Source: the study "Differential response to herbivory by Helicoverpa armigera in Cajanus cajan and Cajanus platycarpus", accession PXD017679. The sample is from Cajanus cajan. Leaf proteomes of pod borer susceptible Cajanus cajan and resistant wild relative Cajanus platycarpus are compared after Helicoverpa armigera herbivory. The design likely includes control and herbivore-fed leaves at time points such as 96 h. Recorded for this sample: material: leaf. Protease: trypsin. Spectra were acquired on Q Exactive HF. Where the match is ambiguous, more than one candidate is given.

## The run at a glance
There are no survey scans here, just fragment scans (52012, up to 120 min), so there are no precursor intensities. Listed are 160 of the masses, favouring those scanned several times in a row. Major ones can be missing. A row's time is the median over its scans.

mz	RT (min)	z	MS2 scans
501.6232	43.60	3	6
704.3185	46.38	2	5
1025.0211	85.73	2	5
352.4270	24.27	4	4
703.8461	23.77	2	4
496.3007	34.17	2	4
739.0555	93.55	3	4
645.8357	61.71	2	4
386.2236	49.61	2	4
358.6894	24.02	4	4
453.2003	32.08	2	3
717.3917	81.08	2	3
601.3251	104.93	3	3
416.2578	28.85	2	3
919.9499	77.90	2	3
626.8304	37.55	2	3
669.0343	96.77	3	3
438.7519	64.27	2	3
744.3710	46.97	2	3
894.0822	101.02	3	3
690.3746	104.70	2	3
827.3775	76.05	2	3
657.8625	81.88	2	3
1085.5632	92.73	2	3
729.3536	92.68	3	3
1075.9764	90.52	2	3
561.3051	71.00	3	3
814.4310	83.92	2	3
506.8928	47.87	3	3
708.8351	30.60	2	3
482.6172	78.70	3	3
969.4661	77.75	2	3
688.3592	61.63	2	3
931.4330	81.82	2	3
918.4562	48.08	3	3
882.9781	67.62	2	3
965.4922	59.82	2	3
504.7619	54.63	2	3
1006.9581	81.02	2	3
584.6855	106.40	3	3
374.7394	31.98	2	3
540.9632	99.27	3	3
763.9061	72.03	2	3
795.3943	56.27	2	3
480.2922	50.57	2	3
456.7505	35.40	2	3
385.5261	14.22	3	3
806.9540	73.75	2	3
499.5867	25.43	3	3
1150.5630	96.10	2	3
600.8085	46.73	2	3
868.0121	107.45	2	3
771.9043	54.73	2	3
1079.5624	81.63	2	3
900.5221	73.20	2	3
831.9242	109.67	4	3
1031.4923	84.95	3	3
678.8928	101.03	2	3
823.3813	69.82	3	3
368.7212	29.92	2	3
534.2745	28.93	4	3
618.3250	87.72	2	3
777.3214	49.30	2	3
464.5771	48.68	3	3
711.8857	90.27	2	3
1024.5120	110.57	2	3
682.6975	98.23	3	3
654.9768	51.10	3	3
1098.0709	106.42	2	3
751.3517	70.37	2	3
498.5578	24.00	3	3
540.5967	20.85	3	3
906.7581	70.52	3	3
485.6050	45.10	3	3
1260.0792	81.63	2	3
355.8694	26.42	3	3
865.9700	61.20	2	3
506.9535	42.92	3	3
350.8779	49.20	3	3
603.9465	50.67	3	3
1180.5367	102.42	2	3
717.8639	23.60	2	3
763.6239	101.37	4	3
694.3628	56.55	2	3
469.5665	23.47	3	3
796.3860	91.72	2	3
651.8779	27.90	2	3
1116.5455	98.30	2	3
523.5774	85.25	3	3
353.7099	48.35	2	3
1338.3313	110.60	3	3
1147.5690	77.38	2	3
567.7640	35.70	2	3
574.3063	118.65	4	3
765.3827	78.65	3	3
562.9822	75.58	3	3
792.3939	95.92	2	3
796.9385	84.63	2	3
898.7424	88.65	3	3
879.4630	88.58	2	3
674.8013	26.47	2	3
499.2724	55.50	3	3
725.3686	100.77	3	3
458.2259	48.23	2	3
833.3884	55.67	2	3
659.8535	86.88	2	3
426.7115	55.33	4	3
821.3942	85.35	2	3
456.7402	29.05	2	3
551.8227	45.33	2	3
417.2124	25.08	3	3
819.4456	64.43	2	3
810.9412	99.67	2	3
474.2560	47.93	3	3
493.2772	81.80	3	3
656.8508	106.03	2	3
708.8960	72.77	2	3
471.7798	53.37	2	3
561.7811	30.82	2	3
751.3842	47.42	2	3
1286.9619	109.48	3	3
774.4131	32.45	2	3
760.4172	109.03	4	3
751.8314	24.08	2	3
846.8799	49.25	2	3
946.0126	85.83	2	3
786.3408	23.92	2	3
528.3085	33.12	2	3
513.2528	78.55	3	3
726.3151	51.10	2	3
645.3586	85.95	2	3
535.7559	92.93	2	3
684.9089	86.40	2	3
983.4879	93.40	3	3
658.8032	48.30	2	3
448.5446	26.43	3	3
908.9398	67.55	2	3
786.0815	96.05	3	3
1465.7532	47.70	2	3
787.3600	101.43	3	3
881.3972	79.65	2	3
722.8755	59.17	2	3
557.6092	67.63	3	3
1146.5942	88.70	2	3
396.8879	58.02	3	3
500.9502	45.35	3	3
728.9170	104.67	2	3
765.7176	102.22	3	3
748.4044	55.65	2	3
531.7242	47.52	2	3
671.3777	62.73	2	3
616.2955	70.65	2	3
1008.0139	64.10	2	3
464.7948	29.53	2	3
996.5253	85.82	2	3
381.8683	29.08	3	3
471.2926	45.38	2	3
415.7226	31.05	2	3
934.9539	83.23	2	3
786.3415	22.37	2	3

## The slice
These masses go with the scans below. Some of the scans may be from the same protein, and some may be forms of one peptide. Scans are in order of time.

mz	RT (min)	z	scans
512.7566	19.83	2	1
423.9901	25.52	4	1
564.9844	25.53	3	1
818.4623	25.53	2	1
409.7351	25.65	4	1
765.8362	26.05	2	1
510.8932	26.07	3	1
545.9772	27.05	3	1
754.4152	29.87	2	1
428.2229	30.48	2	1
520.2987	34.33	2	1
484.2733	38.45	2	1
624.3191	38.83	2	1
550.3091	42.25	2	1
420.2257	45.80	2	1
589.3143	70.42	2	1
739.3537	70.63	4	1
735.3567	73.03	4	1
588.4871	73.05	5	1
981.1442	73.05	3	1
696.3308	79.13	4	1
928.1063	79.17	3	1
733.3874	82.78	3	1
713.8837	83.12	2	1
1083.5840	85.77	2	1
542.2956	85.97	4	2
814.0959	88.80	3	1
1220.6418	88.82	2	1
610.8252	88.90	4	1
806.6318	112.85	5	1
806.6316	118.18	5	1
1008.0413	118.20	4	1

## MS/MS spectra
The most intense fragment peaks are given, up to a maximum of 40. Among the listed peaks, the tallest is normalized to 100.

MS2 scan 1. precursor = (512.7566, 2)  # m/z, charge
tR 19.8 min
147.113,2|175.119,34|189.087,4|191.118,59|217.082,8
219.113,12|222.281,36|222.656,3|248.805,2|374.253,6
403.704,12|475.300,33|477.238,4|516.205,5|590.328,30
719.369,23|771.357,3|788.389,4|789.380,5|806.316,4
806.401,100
Annotated peaks: 175.119 y1, 189.087 int SE-CO, 191.118 a2, 217.082 int SE, 219.113 b2, 374.253 y3, 403.704 y7++, 475.300 y4, 477.238 y8++, 590.328 y5, 719.369 y6, 788.389 y7-H2O, 789.380 y7-NH3, 806.401 y7
Best hit: AFSEDTAKR
Conf.: very strong, 99%

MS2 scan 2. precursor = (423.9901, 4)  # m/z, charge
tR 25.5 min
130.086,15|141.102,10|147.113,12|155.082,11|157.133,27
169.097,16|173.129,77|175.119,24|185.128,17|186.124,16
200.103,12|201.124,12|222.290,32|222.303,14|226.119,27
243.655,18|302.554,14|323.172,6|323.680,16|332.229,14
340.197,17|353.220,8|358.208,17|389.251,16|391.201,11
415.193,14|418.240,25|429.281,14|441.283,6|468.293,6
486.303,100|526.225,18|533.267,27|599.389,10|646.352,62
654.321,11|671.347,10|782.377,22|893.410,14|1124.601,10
Annotated peaks: 130.086 y1-NH3, 147.113 y1, 157.133 a2, 185.128 b2, 243.655 y4++, 332.229 y2, 340.197 int PGK[+57.0215], 389.251 y3, 418.240 y12+++, 468.293 y4-H2O, 486.303 y4, 526.225 int PGEGGQ, 599.389 y5, 1124.601 y11
Best hit: IAQGAKPGEGGQLPGK[+57.0215]K
Conf.: strong, 85%

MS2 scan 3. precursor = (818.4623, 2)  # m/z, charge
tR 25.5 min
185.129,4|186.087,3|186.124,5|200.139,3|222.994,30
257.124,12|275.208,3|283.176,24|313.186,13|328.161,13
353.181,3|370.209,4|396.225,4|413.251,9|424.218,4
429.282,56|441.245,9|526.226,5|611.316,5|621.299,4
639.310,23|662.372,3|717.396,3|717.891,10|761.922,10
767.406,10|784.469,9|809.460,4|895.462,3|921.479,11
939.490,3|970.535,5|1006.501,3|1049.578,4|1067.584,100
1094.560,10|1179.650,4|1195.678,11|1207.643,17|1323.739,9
Relative to scan 2, the neutral mass is about 57.02 Da lighter. Shared peaks include that scan's b2. Moved by the same mass: scan 2's y2 to 275.208, y4 to 429.282, y11 to 1067.584.
Annotated peaks: 185.129 b2, 186.087 int QG, 186.124 int GK, 200.139 int AK, 257.124 int AQG, 275.208 y2, 283.176 int KPG, 313.186 b3, 328.161 int AQGA, 353.181 b4-NH3, 370.209 b4, 396.225 int GQLP, 413.251 a5, 424.218 b5-NH3, 429.282 y4, 441.245 b5, 526.226 int PGEGGQ, 662.372 y14++, 717.396 y15-H2O++, 717.891 y15-NH3++, 761.922 y16++, 784.469 y8, 809.460 parent-H2O++, 970.535 y10, 1049.578 y11-H2O, 1067.584 y11, 1094.560 b12, 1179.650 a13, 1195.678 y12, 1207.643 b13, 1323.739 y14
Best hit: IAQGAKPGEGGQLPGKK
Conf.: very strong, 99%

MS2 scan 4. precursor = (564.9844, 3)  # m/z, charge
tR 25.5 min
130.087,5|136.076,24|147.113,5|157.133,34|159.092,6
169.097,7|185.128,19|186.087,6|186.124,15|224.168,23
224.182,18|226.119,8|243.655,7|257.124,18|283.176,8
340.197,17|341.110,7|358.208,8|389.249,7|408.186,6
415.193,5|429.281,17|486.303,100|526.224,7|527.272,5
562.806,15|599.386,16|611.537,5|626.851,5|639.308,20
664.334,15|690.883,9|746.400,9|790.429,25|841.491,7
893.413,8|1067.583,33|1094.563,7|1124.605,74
The same neutral mass as scan 2, in a different charge state and at about the same time. Shared peaks include scan 2's b2, y1, y3, y4, y4++, y5 and y11.
Annotated peaks: 130.087 y1-NH3, 147.113 y1, 157.133 a2, 185.128 b2, 186.087 int QG, 243.655 y4++, 257.124 int AQG, 283.176 int KPG, 340.197 int PGK[+57.0215], 389.249 y3, 486.303 y4, 526.224 int PGEGGQ, 562.806 y11++, 599.386 y5, 626.851 y12++, 690.883 y14++, 746.400 y15-NH3++, 790.429 y16++, 841.491 y8, 1094.563 b12, 1124.605 y11
Best hit: IAQGAKPGEGGQLPGK[+57.0215]K
Conf.: moderate, 70%

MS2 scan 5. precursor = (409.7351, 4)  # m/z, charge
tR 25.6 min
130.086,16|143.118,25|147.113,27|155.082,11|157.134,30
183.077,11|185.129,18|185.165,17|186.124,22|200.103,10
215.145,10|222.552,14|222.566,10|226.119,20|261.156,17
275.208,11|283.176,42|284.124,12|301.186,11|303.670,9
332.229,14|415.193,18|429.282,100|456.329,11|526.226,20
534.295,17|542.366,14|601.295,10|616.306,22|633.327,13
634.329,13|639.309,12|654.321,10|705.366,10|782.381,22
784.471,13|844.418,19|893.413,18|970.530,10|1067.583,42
Same neutral mass as scan 3, at another charge and at about the same time. The peaks in common include scan 3's b2, y2, y4, y8, y10 and y11.
Annotated peaks: 130.086 y1-NH3, 147.113 y1, 155.082 int PG, 157.134 a2, 185.129 b2, 186.124 int GK, 200.103 int AQ, 215.145 y4++, 275.208 y2, 283.176 int KPG, 284.124 int PGE, 332.229 y3, 429.282 y4, 526.226 int PGEGGQ, 534.295 y11++, 542.366 y5, 784.471 y8, 970.530 y10, 1067.583 y11
Best hit: IAQGAKPGEGGQLPGKK
Conf.: very strong, 99%

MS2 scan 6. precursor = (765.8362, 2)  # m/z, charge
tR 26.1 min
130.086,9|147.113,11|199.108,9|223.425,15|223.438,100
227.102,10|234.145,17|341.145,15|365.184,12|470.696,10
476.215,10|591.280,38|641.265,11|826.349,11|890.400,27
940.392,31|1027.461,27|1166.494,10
Annotated peaks: 130.086 y1-NH3, 147.113 y1, 199.108 int PE-CO, 227.102 int PE, 234.145 y2, 341.145 b4, 365.184 y3, 470.696 b9++, 476.215 y4-H2O, 591.280 y5, 641.265 b6, 826.349 b8, 890.400 y8, 940.392 b9, 1027.461 y9, 1166.494 b11
Best hit: PGGEYHANNPEMSK
Conf.: very strong, 99%

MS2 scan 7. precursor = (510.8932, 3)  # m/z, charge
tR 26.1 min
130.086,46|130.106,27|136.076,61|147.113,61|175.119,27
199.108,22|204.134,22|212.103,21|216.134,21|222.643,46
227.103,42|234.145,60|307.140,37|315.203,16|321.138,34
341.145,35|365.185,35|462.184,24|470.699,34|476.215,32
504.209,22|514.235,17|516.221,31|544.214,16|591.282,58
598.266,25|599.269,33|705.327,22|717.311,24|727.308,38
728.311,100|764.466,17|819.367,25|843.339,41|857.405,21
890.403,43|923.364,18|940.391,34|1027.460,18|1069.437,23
Same neutral mass as scan 6, in a different charge state and at about the same time. Shared peaks include scan 6's b9, b9++, y1, y2, y3, y5, y8 and y9.
Annotated peaks: 130.086 y1-NH3, 136.076 imm(Y), 147.113 y1, 199.108 int PE-CO, 212.103 b3, 216.134 y2-H2O, 227.103 int PE, 234.145 y2, 321.138 b6++, 341.145 b4, 365.185 y3, 462.184 b9-NH3++, 470.699 b9++, 476.215 y4-H2O, 504.209 b5, 514.235 y9++, 591.282 y5, 705.327 y6, 717.311 y13++, 819.367 y7, 890.403 y8, 923.364 b9-NH3, 940.391 b9, 1027.460 y9
Best hit: PGGEYHANNPEMSK
Conf.: very strong, 99%

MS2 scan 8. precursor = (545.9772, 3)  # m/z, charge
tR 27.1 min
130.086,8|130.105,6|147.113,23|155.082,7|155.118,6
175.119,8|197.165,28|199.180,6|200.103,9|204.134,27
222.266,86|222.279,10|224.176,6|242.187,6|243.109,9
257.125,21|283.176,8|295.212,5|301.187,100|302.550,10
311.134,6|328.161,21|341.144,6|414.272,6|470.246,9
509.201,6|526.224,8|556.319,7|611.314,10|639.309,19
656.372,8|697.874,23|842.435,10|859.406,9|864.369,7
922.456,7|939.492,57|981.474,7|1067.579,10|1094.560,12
Annotated peaks: 130.086 y1-NH3, 147.113 y1, 155.082 int PG, 200.103 int AQ, 204.134 y2, 224.176 b2-H2O, 242.187 b2, 243.109 int GGQ, 257.125 int AQG, 283.176 y3-H2O, 295.212 b3-H2O, 301.187 y3, 328.161 int AQGA, 341.144 int PGEG, 414.272 y4, 470.246 y10++, 526.224 int PGEGGQ, 656.372 y7, 697.874 y15++, 842.435 y9, 922.456 y10-NH3, 939.492 y10, 1067.579 y11
Best hit: KIAQGAKPGEGGQLPGK
Conf.: very strong, 99%

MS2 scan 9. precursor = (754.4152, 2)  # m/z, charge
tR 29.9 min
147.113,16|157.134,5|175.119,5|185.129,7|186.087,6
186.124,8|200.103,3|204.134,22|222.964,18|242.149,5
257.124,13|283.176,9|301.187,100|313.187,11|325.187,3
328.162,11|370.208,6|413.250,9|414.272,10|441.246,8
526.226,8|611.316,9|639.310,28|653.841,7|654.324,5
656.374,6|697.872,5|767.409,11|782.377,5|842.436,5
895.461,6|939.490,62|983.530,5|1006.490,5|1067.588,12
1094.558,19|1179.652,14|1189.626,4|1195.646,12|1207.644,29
Relative to scan 8, the neutral mass is about 128.09 Da lighter. Shared peaks include that scan's y2, y3, y4, y7, y9, y10, y11 and y15++.
Annotated peaks: 147.113 y1, 157.134 a2, 185.129 b2, 186.087 int QG, 186.124 y2-H2O, 200.103 int AQ, 204.134 y2, 242.149 int QL, 257.124 int AQG, 283.176 y3-H2O, 301.187 y3, 313.187 b3, 328.162 int AQGA, 370.208 b4, 413.250 a5, 414.272 y4, 441.246 b5, 526.226 int PGEGGQ, 653.841 y14-NH3++, 656.374 y7, 697.872 y15++, 767.409 y8-H2O, 842.436 y9, 939.490 y10, 1067.588 y11, 1094.558 b12, 1179.652 a13, 1189.626 b13-H2O, 1195.646 y13, 1207.644 b13
Best hit: IAQGAKPGEGGQLPGK
Conf.: very strong, 99%

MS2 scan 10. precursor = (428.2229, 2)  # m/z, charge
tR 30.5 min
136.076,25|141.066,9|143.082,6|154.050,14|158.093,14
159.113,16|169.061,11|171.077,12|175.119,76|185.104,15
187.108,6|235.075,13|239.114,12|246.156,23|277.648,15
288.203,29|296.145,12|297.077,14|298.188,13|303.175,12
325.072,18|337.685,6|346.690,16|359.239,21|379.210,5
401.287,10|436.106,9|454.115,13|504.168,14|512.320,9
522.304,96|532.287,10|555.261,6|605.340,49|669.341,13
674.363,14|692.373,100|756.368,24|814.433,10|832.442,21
Annotated peaks: 136.076 imm(Y), 158.093 y1-NH3, 159.113 a2, 175.119 y1, 187.108 b2, 246.156 y2, 359.239 y3, 522.304 y4, 605.340 y5-CH4SO, 669.341 y5, 692.373 y6-CH4SO, 756.368 y6
Best hit: VSM[+15.9949]YIAR
Conf.: very strong, 99%

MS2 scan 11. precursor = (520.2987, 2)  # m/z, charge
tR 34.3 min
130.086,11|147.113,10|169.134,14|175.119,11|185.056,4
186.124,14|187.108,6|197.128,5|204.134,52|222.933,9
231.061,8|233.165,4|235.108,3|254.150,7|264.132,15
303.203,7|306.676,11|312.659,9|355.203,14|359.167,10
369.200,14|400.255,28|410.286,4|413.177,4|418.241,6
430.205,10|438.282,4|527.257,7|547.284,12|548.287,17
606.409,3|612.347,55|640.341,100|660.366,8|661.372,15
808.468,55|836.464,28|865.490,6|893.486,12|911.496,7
Annotated peaks: 130.086 y1-NH3, 147.113 y1, 169.134 int PV-CO, 185.056 b2-H2O, 186.124 y2-H2O, 187.108 y2-NH3, 197.128 int PV, 204.134 y2, 254.150 int PVG, 264.132 b5++, 303.203 y3, 359.167 b3, 369.200 b7++, 400.255 y4, 413.177 b4-NH3, 430.205 b4, 438.282 int RAPI, 527.257 b5, 612.347 a6, 640.341 b6, 808.468 a8, 836.464 b8, 865.490 a9, 893.486 b9
Best hit: SDRAPIPVGK
Conf.: very strong, 99%

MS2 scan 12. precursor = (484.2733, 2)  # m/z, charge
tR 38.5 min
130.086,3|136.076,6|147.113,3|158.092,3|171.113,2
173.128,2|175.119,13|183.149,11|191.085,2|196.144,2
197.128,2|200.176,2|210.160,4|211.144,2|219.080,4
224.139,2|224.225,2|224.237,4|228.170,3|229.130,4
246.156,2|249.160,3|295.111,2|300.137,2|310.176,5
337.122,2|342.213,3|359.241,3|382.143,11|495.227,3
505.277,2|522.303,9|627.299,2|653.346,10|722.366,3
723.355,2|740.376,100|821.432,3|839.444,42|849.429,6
Against scan 10, the neutral mass is about 112.10 Da heavier. Recurring here: that scan's y1, y2, y3 and y4.
Annotated peaks: 136.076 imm(Y), 158.092 y1-NH3, 175.119 y1, 191.085 int SM-CO, 200.176 a2, 210.160 b2-H2O, 211.144 b2-NH3, 219.080 int SM, 228.170 b2, 229.130 y2-NH3, 246.156 y2, 295.111 int MY, 342.213 y3-NH3, 359.241 y3, 382.143 int SMY, 495.227 int SMYI, 505.277 y4-NH3, 522.303 y4, 653.346 y5, 722.366 y6-H2O, 723.355 y6-NH3, 740.376 y6, 821.432 y7-H2O, 839.444 y7
Best hit: KVSMYIAR
Conf.: very strong, 99%

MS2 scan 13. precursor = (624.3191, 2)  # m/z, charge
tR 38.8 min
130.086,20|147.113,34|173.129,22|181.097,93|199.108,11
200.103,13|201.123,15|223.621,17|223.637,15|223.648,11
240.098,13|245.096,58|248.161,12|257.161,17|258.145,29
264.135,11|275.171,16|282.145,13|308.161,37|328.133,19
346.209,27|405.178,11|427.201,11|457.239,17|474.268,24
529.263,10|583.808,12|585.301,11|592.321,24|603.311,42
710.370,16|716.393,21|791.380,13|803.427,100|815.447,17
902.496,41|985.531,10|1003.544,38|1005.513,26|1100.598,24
Annotated peaks: 130.086 y1-NH3, 147.113 y1, 173.129 int TV-CO, 181.097 b2-CH4SO, 199.108 int PT, 200.103 int QA, 201.123 int TV, 245.096 b2, 257.161 y2-H2O, 258.145 y2-NH3, 275.171 y2, 282.145 b3-CH4SO, 328.133 b3-H2O, 346.209 y3, 427.201 b4-H2O, 457.239 y4-NH3, 474.268 y4, 585.301 y5-H2O, 592.321 parent-CH4SO++, 603.311 y5, 710.370 b7-CH4SO, 716.393 y6, 803.427 y7, 902.496 y8, 985.531 y9-H2O, 1003.544 y9, 1100.598 y10
Best hit: M[+15.9949]PTVSIEQAQK
Conf.: very strong, 99%

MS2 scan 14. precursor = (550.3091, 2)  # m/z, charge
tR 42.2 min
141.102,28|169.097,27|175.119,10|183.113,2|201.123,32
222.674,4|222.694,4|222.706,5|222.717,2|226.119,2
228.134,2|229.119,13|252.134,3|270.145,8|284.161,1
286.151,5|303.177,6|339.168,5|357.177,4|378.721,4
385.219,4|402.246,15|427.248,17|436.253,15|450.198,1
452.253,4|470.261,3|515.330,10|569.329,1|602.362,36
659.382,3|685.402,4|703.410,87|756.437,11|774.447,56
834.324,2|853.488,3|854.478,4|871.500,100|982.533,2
Annotated peaks: 141.102 int PA-CO, 169.097 int PA, 175.119 y1, 201.123 a2, 228.134 int VQ, 229.119 b2, 252.134 int PAT-H2O, 270.145 int PAT, 286.151 y2-NH3, 303.177 y2, 357.177 int PATS, 378.721 y7-H2O++, 385.219 y3-NH3, 402.246 y3, 427.248 y8-H2O++, 436.253 y8++, 470.261 int PATSI, 515.330 y4, 569.329 int PATSIV, 602.362 y5, 685.402 y6-H2O, 703.410 y6, 756.437 y7-H2O, 774.447 y7, 853.488 y8-H2O, 854.478 y8-NH3, 871.500 y8, 982.533 y9-H2O
Best hit: VEPATSIVQR
Conf.: very strong, 99%

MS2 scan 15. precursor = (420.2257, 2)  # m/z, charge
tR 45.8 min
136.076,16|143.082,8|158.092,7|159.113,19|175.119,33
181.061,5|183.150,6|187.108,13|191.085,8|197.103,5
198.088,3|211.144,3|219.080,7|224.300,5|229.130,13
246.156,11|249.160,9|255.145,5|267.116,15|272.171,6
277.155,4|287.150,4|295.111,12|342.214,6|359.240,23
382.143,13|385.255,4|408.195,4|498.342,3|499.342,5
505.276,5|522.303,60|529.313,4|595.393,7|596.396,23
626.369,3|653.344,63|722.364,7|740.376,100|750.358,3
Relative to scan 10, this peptide measures about 15.99 Da lighter. Shared peaks include scan 10's b2, y1, y2, y3 and y4. Moved by the same mass: scan 10's y5 to 653.344, y6 to 740.376.
Annotated peaks: 136.076 imm(Y), 158.092 y1-NH3, 159.113 a2, 175.119 y1, 187.108 b2, 191.085 int SM-CO, 219.080 int SM, 229.130 y2-NH3, 246.156 y2, 249.160 int YI-CO, 267.116 int MY-CO, 277.155 int YI, 295.111 int MY, 342.214 y3-NH3, 359.240 y3, 382.143 int SMY, 408.195 int MYI, 505.276 y4-NH3, 522.303 y4, 653.344 y5, 722.364 y6-H2O, 740.376 y6
Best hit: VSMYIAR
Conf.: very strong, 99%

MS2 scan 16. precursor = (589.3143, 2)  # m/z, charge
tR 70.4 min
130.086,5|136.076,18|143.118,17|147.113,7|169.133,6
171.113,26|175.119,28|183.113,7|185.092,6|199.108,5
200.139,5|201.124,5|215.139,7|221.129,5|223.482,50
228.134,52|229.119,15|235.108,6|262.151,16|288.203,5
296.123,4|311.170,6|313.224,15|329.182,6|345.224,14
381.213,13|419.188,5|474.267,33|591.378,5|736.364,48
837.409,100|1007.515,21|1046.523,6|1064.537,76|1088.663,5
Annotated peaks: 143.118 a2, 171.113 b2, 175.119 y1, 200.139 a3, 201.124 int EV-CO, 215.139 int LT, 228.134 b3, 229.119 int EV, 329.182 int GGLT, 345.224 y3, 474.267 y4, 736.364 y6, 837.409 y7, 1007.515 y9, 1046.523 y10-H2O, 1064.537 y10
Best hit: IGGLTFDEVAR
Conf.: very strong, 99%

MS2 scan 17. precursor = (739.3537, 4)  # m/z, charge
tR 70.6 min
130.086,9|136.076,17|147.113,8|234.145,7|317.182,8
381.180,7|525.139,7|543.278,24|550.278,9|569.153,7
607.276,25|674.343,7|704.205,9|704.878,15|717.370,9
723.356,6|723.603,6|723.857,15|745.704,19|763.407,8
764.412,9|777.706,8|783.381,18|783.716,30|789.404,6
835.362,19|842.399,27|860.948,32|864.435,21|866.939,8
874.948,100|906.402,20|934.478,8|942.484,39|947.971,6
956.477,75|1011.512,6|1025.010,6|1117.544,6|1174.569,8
Annotated peaks: 130.086 y1-NH3, 136.076 imm(Y), 147.113 y1, 234.145 y2, 317.182 y3-CH4SO, 381.180 y3, 543.278 y5-CH4SO, 607.276 y5, 704.878 b11++, 717.370 b6, 723.356 parent-CH4SO++++, 723.603 parent-CH4SO++++ isotope, 723.857 parent-CH4SO++++ 2nd isotope, 783.381 b20+++, 783.716 b20+++ isotope, 835.362 y7, 842.399 y8-CH4SO, 864.435 b7, 874.948 b15++, 906.402 y8, 947.971 b16-NH3++, 956.477 b16++, 1025.010 b17++, 1117.544 b19++, 1174.569 b20++
Best hit: RLENFGFIQFRPGGEYHANNPEM[+15.9949]SK
Conf.: very strong, 99%

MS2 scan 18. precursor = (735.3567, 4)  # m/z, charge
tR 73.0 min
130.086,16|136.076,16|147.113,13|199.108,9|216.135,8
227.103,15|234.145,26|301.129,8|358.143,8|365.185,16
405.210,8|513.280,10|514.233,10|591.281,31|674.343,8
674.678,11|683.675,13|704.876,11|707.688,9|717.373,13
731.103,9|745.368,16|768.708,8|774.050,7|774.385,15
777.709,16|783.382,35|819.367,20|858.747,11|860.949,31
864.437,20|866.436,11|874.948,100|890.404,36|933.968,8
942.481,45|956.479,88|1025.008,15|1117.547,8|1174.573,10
Against scan 17, the neutral mass is about 15.99 Da lighter. Recurring here: that scan's b15++, b16++, b17++, b19++, b20++, b20+++, y1 and y2. Moved by the same mass: scan 17's y3 to 365.185, y5 to 591.281, y7 to 819.367, y8 to 890.404.
Annotated peaks: 130.086 y1-NH3, 136.076 imm(Y), 147.113 y1, 199.108 int PE-CO, 216.135 y2-H2O, 227.103 int PE, 234.145 y2, 301.129 int YH, 358.143 int PEM, 365.185 y3, 513.280 b4, 514.233 y9++, 591.281 y5, 683.675 b17+++, 704.876 b11++, 717.373 b6, 731.103 parent-NH3++++, 745.368 b19+++, 783.382 b20+++, 819.367 y7, 858.747 b22+++, 864.437 b7, 866.436 b15-NH3++, 874.948 b15++, 890.404 y8, 956.479 b16++, 1025.008 b17++, 1117.547 b19++, 1174.573 b20++
Best hit: RLENFGFIQFRPGGEYHANNPEMSK
Conf.: very strong, 99%

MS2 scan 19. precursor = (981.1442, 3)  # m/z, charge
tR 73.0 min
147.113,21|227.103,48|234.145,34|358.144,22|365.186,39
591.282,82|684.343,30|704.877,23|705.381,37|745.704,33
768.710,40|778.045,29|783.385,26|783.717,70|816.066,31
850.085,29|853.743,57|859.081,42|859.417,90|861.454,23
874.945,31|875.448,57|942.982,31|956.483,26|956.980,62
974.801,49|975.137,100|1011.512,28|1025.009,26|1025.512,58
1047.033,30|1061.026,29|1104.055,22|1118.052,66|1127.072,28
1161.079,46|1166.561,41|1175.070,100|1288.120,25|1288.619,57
Annotated peaks: 147.113 y1, 234.145 y2, 365.186 y3, 591.282 y5, 704.877 b11++, 705.381 b11++ isotope, 874.945 b15++, 875.448 b15++ isotope, 956.483 b16++, 956.980 b16++ isotope, 1025.009 b17++, 1025.512 b17++ isotope
Best hit: RLENFGFIQFRPGGEYHANNPEMSK via the M+3 peak
Conf.: moderate, 75%
Competing matches: RLENFGFIQFRPGGEYHAN[+0.9840]NPEMSK via the M+2 peak [very weak, 5%]

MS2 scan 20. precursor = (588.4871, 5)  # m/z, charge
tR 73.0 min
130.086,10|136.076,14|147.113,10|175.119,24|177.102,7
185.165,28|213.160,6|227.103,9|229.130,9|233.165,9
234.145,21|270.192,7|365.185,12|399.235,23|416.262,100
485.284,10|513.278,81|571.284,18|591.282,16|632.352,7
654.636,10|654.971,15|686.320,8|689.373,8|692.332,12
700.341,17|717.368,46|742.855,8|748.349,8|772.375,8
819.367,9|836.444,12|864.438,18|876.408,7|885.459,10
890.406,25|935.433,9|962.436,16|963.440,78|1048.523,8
Same neutral mass as scan 18, at another charge and at about the same time. The peaks in common include scan 18's b6, b7, y1, y2, y3, y5, y7 and y8.
Annotated peaks: 130.086 y1-NH3, 136.076 imm(Y), 147.113 y1, 227.103 int PE, 234.145 y2, 270.192 b2, 365.185 y3, 399.235 b3, 485.284 a4, 513.278 b4, 591.282 y5, 654.636 y17+++, 654.971 y17+++ isotope, 689.373 a6, 692.332 y18+++, 700.341 b6-NH3, 717.368 b6, 819.367 y7, 836.444 a7, 864.438 b7, 890.406 y8
Best hit: RLENFGFIQFRPGGEYHANNPEMSK
Conf.: very strong, 99%

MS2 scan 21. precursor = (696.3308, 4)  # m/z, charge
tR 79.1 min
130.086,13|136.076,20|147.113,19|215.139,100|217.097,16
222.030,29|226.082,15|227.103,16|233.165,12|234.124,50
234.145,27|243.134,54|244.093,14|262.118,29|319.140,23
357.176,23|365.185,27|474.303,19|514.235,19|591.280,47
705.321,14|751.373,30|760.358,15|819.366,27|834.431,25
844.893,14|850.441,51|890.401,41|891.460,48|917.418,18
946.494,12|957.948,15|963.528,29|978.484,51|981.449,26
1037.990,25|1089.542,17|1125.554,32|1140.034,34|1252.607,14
Against scan 18, this peptide measures about 156.10 Da lighter. The peaks in common include scan 18's y1, y2, y3, y5, y7, y8 and y9++. Shifted by that mass: scan 18's b4 to 357.176 (b3 here).
Annotated peaks: 130.086 y1-NH3, 136.076 imm(Y), 147.113 y1, 215.139 a2, 226.082 int EN-H2O, 227.103 int PE, 234.124 int NF-CO, 234.145 y2, 243.134 b2, 244.093 int EN, 262.118 int NF, 319.140 int NFG, 357.176 b3, 365.185 y3, 514.235 y9++, 591.280 y5, 705.321 y6, 760.358 y20+++, 819.366 y7, 890.401 y8, 917.418 y16++, 981.449 y17++, 1037.990 y18++, 1140.034 y20++
Best hit: LENFGFIQFRPGGEYHANNPEMSK
Conf.: very strong, 99%
Further peaks fit a co-eluting peptide: GLLHSDQVLFSGGSTDSLVR [z=3] - 474.303 y4, 751.373 b7, 834.431 y8, 850.441 b8, 963.528 b9, 978.484 y10, 1125.554 y11

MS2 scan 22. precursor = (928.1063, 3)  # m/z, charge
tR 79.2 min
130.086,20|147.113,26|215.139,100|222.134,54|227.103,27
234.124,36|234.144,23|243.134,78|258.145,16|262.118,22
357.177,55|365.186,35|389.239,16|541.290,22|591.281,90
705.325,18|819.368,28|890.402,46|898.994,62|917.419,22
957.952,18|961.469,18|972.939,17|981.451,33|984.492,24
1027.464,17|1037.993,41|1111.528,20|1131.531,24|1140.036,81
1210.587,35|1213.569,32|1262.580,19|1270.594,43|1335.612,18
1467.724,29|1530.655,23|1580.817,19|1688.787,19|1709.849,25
The same neutral mass as scan 21, at another charge and at about the same time. The peaks in common include scan 21's y5, y6, y7, y8, y16++, y17++, y18++ and y20++.
Annotated peaks: 130.086 y1-NH3, 147.113 y1, 215.139 a2, 227.103 int PE, 234.124 int NF-CO, 234.144 y2, 243.134 b2, 262.118 int NF, 357.177 b3, 365.186 y3, 591.281 y5, 705.325 y6, 819.368 y7, 890.402 y8, 917.419 y16++, 972.939 y17-NH3++, 981.451 y17++, 1027.464 y9, 1037.993 y18++, 1111.528 y19++, 1131.531 y20-NH3++, 1140.036 y20++, 1213.569 y21++, 1270.594 y22++, 1530.655 y14
Best hit: LENFGFIQFRPGGEYHANNPEMSK
Conf.: very strong, 99%

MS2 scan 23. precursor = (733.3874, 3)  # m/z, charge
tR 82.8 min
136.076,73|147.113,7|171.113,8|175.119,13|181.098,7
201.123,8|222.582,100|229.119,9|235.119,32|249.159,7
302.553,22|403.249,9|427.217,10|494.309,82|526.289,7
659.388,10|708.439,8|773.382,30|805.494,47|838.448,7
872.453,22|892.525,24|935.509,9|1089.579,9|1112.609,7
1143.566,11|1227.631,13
Annotated peaks: 136.076 imm(Y), 147.113 y1, 235.119 int PH, 403.249 y7++, 427.217 int PLTD, 494.309 y4, 526.289 int PLTDV, 659.388 int PTLPHL, 708.439 y6, 773.382 b6, 805.494 y7, 872.453 b7, 892.525 y8, 1112.609 y10, 1143.566 b10, 1227.631 y11
Best hit: W[+31.9898]KPLTDVVDGYSPTLPHLK
Conf.: strong, 85%

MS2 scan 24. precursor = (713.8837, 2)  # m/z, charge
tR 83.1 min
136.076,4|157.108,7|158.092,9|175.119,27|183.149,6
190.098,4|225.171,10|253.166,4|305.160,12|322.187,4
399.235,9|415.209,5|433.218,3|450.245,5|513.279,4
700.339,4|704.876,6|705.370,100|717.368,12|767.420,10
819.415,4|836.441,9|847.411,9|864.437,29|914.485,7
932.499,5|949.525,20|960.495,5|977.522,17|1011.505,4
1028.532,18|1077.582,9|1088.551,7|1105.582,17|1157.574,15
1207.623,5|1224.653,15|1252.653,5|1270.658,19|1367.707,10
Against scan 18, this peptide measures about 1511.64 Da lighter. Shared peaks include scan 18's b4, b6 and b7.
Annotated peaks: 157.108 y1-H2O, 158.092 y1-NH3, 175.119 y1, 253.166 b2-NH3, 305.160 y2-NH3, 322.187 y2, 399.235 b3, 433.218 y3-NH3, 450.245 y3, 513.279 b4, 700.339 b6-NH3, 704.876 parent-H2O++, 705.370 parent-NH3++, 717.368 b6, 767.420 y6, 836.441 a7, 847.411 b7-NH3, 864.437 b7, 914.485 y7, 949.525 a8, 960.495 b8-NH3, 977.522 b8, 1011.505 y8-NH3, 1028.532 y8, 1077.582 a9, 1088.551 b9-NH3, 1105.582 b9, 1157.574 y9, 1224.653 a10, 1252.653 b10, 1270.658 y10
Best hit: RLENFGFIQFR
Conf.: very strong, 99%

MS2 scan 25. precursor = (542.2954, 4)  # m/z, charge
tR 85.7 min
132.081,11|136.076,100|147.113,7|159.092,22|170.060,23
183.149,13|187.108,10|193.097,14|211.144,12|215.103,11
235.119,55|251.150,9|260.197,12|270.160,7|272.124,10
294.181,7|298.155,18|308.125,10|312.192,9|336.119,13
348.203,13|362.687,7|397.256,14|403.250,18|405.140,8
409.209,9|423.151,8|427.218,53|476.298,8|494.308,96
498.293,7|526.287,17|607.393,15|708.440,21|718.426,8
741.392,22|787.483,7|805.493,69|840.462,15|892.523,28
Relative to scan 23, this peptide measures about 31.99 Da lighter. Shared peaks include that scan's y1, y4, y6, y7, y7++ and y8. Shifted by that mass: scan 23's b6 to 741.392, b7 to 840.462.
Annotated peaks: 136.076 imm(Y), 147.113 y1, 159.092 imm(W), 183.149 int PL-CO, 187.108 int DV-CO, 211.144 int PL, 215.103 int DV, 235.119 int PH, 251.150 int HL, 260.197 y2, 272.124 int VDG, 294.181 int PLT-H2O, 298.155 b2-NH3, 308.125 int GYS, 312.192 int PLT, 336.119 int DGY, 348.203 int LPH, 362.687 b6-NH3++, 397.256 y3, 403.250 y7++, 423.151 int DGYS, 427.218 int PLTD, 476.298 y4-H2O, 494.308 y4, 526.287 int PLTDV, 607.393 y5, 708.440 y6, 741.392 b6, 787.483 y7-H2O, 805.493 y7, 840.462 b7, 892.523 y8
Best hit: WKPLTDVVDGYSPTLPHLK
Conf.: very strong, 99%

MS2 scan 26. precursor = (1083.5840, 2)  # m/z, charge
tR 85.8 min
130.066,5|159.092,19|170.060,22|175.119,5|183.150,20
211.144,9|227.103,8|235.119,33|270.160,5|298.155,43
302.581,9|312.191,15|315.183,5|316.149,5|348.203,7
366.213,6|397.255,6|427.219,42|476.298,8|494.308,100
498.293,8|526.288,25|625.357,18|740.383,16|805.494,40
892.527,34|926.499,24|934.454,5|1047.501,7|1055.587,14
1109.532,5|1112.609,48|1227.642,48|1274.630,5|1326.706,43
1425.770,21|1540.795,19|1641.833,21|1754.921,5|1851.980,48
Same neutral mass as scan 25, in a different charge state and at about the same time. The peaks in common include that scan's y3, y4, y7 and y8.
Annotated peaks: 159.092 imm(W), 183.150 int PL-CO, 211.144 int PL, 235.119 int PH, 298.155 b2-NH3, 312.191 int PLT, 315.183 b2, 316.149 int TDV, 348.203 int LPH, 397.255 y3, 427.219 int PLTD, 476.298 y4-H2O, 494.308 y4, 526.288 int PLTDV, 625.357 int PLTDVV, 805.494 y7, 892.527 y8, 926.499 y17++, 1055.587 y9, 1112.609 y10, 1227.642 y11, 1274.630 b11, 1326.706 y12, 1425.770 y13, 1540.795 y14, 1641.833 y15, 1754.921 y16, 1851.980 y17
Best hit: WKPLTDVVDGYSPTLPHLK
Conf.: very strong, 99%

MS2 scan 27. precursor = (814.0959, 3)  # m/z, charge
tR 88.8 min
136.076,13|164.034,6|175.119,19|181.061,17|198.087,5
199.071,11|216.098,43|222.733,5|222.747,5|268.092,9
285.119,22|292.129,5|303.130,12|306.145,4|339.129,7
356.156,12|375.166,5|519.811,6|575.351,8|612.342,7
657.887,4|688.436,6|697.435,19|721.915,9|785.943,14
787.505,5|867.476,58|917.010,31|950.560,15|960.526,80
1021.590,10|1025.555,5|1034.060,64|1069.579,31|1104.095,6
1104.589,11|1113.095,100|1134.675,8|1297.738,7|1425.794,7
Annotated peaks: 136.076 imm(Y), 175.119 y1, 198.087 b2-H2O, 199.071 b2-NH3, 216.098 b2, 285.119 b3-H2O, 292.129 int YQ, 303.130 b3, 306.145 int SAF, 356.156 b4-H2O, 519.811 y9++, 657.887 y11++, 697.435 y6, 721.915 y12++, 785.943 y13++, 867.476 y14++, 917.010 y15++, 950.560 y8-NH3, 960.526 y16++, 1021.590 y9-NH3, 1025.555 y17-NH3++, 1034.060 y17++, 1069.579 y18++, 1104.095 y19-H2O++, 1104.589 y19-NH3++, 1113.095 y19++, 1134.675 y10-NH3, 1297.738 y11-NH3, 1425.794 y12-NH3
Best hit: SQSAFSVYQQYLANRPVNVLR
Conf.: very strong, 99%

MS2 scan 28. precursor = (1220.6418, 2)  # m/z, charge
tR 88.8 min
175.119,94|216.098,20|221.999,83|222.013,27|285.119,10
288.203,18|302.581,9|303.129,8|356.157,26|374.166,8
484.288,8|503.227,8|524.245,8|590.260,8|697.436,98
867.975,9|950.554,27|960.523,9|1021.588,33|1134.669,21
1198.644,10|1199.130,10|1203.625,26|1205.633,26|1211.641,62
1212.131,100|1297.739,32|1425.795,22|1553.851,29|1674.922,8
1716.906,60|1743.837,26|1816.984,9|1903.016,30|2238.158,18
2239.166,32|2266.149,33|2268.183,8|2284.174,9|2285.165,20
The same neutral mass as scan 27, at another charge and at about the same time. Recurring here: that scan's b2, b3, y1, y6 and y16++.
Annotated peaks: 175.119 y1, 216.098 b2, 285.119 b3-H2O, 288.203 y2, 303.129 b3, 356.157 b4-H2O, 374.166 b4, 484.288 y4-NH3, 503.227 b5-H2O, 590.260 b6-H2O, 697.436 y6, 950.554 y8-NH3, 960.523 y16++, 1021.588 y9-NH3, 1134.669 y10-NH3, 1211.641 parent-H2O++, 1212.131 parent-NH3++, 1297.739 y11-NH3, 1425.795 y12-NH3, 1553.851 y13-NH3, 1716.906 y14-NH3, 1743.837 b15, 1903.016 y16-NH3, 2238.158 a20, 2239.166 a20 isotope, 2266.149 b20
Best hit: SQSAFSVYQQYLANRPVNVLR
Conf.: strong, 90%

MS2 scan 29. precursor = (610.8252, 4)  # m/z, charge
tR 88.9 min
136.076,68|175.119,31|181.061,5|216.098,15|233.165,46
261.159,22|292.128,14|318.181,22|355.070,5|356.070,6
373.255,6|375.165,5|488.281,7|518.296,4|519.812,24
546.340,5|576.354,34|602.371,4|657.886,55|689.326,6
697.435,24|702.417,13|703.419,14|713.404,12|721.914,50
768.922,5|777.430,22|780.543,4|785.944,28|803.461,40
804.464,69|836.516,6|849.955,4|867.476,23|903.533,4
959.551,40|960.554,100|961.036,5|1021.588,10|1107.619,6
Same neutral mass as scan 28, in a different charge state and at about the same time. The peaks in common include that scan's b2, y1 and y6.
Annotated peaks: 136.076 imm(Y), 175.119 y1, 216.098 b2, 292.128 int YQ, 519.812 y9++, 576.354 y10++, 657.886 y11++, 689.326 b7-H2O, 697.435 y6, 713.404 y12-NH3++, 721.914 y12++, 777.430 y13-NH3++, 785.944 y13++, 836.516 y7-NH3, 867.476 y14++, 1021.588 y9-NH3
Best hit: SQSAFSVYQQYLANRPVNVLR
Conf.: strong, 90%
Further peaks fit a co-eluting peptide: LFGVTTLDVVR [z=2] - 261.159 b2, 318.181 b3, 373.255 y3, 488.281 y4, 518.296 b5, 702.417 y6, 803.461 y7, 959.551 y9

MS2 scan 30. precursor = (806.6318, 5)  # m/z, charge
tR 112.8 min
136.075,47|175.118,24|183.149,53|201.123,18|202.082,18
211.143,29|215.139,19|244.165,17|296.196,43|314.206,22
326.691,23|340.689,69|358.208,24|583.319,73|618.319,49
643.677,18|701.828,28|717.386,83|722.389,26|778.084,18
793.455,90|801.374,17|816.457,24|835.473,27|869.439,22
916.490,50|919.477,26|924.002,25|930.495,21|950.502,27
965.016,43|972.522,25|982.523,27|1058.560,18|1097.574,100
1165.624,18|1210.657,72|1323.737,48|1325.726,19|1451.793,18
Annotated peaks: 136.075 imm(Y), 183.149 int PL-CO, 201.123 int IS, 202.082 b2, 211.143 int PL, 244.165 y2, 296.196 int LIS-H2O, 314.206 int LIS, 340.689 b7++, 358.208 y3, 583.319 b6, 717.386 b20+++, 722.389 y6, 793.455 b8, 835.473 y7, 950.502 y8, 1097.574 y9, 1210.657 y10, 1323.737 y11, 1451.793 y12
Best hit: NSKPGVPLISPPPHHDIYSIEDLAQLIFDLHQVNPK
Conf.: strong, 90%

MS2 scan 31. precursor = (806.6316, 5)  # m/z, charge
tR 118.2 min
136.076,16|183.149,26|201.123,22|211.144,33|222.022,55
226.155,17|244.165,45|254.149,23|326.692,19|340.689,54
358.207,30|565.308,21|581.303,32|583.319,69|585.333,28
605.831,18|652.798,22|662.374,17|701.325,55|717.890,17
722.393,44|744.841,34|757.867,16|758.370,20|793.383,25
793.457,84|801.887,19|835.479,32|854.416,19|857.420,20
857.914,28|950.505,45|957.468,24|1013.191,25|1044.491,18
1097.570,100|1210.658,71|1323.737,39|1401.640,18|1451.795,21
Same precursor as scan 30, but 5 min later. The peaks in common include scan 30's y3, y6, y7, y8, y9, y10, y11 and y12.
Annotated peaks: 136.076 imm(Y), 183.149 int PL-CO, 201.123 int IS, 211.144 int PL, 226.155 y2-H2O, 244.165 y2, 254.149 int PGV, 340.689 b7++, 358.207 y3, 565.308 b6-H2O, 583.319 b6, 585.333 y5, 605.831 y10++, 662.374 y11++, 717.890 y12-NH3++, 722.393 y6, 793.457 b8, 835.479 y7, 950.505 y8, 1097.570 y9, 1210.658 y10, 1323.737 y11, 1451.795 y12
Best hit: NSKPGVPLISPPPHHDIYSIEDLAQLIFDLHQVNPK
Conf.: strong, 90%

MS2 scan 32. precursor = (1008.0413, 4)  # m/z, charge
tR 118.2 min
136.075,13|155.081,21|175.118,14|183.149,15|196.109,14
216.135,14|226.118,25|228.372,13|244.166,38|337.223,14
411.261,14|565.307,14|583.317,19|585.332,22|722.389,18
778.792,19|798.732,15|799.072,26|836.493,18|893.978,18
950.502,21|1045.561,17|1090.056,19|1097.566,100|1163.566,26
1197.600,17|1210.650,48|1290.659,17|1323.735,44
Same neutral mass as scan 30, in a different charge state, but 5 min later. The peaks in common include scan 30's b6, y2, y6, y8, y9, y10 and y11.
Annotated peaks: 136.075 imm(Y), 155.081 int PG, 216.135 int SK, 244.166 y2, 411.261 int PLIS, 565.307 b6-H2O, 583.317 b6, 585.332 y5, 722.389 y6, 798.732 b22+++, 799.072 b22+++ isotope, 893.978 b17++, 950.502 y8, 1097.566 y9, 1197.600 b22++, 1210.650 y10, 1323.735 y11
Best hit: NSKPGVPLISPPPHHDIYSIEDLAQLIFDLHQVNPK
Conf.: strong, 90%

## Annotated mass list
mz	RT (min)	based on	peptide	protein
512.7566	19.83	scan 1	AFSEDTAKR	glutamate synthase (ferredoxin) (A0A151RUY7)
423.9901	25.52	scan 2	IAQGAKPGEGGQLPGK[+57.0215]K	glutamate synthase (ferredoxin) (A0A151RUY7)
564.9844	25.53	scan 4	IAQGAKPGEGGQLPGK[+57.0215]K (uncertain)	glutamate synthase (ferredoxin) (A0A151RUY7), if the peptide is right
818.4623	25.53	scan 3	IAQGAKPGEGGQLPGKK	glutamate synthase (ferredoxin) (A0A151RUY7)
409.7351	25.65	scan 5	IAQGAKPGEGGQLPGKK	glutamate synthase (ferredoxin) (A0A151RUY7)
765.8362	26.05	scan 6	PGGEYHANNPEMSK	glutamate synthase (ferredoxin) (A0A151RUY7)
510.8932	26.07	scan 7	PGGEYHANNPEMSK	glutamate synthase (ferredoxin) (A0A151RUY7)
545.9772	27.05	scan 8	KIAQGAKPGEGGQLPGK	glutamate synthase (ferredoxin) (A0A151RUY7)
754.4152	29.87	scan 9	IAQGAKPGEGGQLPGK	glutamate synthase (ferredoxin) (A0A151RUY7)
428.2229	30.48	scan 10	VSM[+15.9949]YIAR	glutamate synthase (ferredoxin) (A0A151RUY7)
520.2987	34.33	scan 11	SDRAPIPVGK	glutamate synthase (ferredoxin) (A0A151RUY7)
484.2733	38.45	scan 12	KVSMYIAR	glutamate synthase (ferredoxin) (A0A151RUY7)
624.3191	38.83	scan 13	M[+15.9949]PTVSIEQAQK	glutamate synthase (ferredoxin) (A0A151RUY7)
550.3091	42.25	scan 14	VEPATSIVQR	glutamate synthase (ferredoxin) (A0A151RUY7)
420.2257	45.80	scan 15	VSMYIAR	glutamate synthase (ferredoxin) (A0A151RUY7)
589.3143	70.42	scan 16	IGGLTFDEVAR	glutamate synthase (ferredoxin) (A0A151RUY7)
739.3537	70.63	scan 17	RLENFGFIQFRPGGEYHANNPEM[+15.9949]SK	glutamate synthase (ferredoxin) (A0A151RUY7)
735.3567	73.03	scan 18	RLENFGFIQFRPGGEYHANNPEMSK	glutamate synthase (ferredoxin) (A0A151RUY7)
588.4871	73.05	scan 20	RLENFGFIQFRPGGEYHANNPEMSK	glutamate synthase (ferredoxin) (A0A151RUY7)
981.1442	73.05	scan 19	RLENFGFIQFRPGGEYHANNPEMSK via the M+3 peak (uncertain)	glutamate synthase (ferredoxin) (A0A151RUY7)
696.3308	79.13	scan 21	LENFGFIQFRPGGEYHANNPEMSK	glutamate synthase (ferredoxin) (A0A151RUY7)
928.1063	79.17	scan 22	LENFGFIQFRPGGEYHANNPEMSK	glutamate synthase (ferredoxin) (A0A151RUY7)
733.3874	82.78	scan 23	W[+31.9898]KPLTDVVDGYSPTLPHLK	glutamate synthase (ferredoxin) (A0A151RUY7)
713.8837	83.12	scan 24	RLENFGFIQFR	glutamate synthase (ferredoxin) (A0A151RUY7)
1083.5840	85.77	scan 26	WKPLTDVVDGYSPTLPHLK	glutamate synthase (ferredoxin) (A0A151RUY7)
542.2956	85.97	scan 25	WKPLTDVVDGYSPTLPHLK	glutamate synthase (ferredoxin) (A0A151RUY7)
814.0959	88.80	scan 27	SQSAFSVYQQYLANRPVNVLR	glutamate synthase (ferredoxin) (A0A151RUY7)
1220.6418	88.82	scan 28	SQSAFSVYQQYLANRPVNVLR	glutamate synthase (ferredoxin) (A0A151RUY7)
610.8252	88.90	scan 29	SQSAFSVYQQYLANRPVNVLR	glutamate synthase (ferredoxin) (A0A151RUY7)
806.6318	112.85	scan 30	NSKPGVPLISPPPHHDIYSIEDLAQLIFDLHQVNPK	glutamate synthase (ferredoxin) (A0A151RUY7)
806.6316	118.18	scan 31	NSKPGVPLISPPPHHDIYSIEDLAQLIFDLHQVNPK	glutamate synthase (ferredoxin) (A0A151RUY7)
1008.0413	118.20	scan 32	NSKPGVPLISPPPHHDIYSIEDLAQLIFDLHQVNPK	glutamate synthase (ferredoxin) (A0A151RUY7)

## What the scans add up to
- Scans 1, 2, 3, 5, 6, 7, 8, 9, 10, 11, 12, 13, 14, 15, 16, 17, 18, 19, 20, 21, 22, 23, 24, 25, 26, 27, 28, 29, 30, 31 and 32: 17 peptides of glutamate synthase (ferredoxin) (KK1_032080, A0A151RUY7). These scans cover residues 796-806, 858-868, 877-909, 919-939, 946-965, 1007-1025, 1061-1085 and 1088-1123 of its 1617 residues. Scan 4 may belong here too.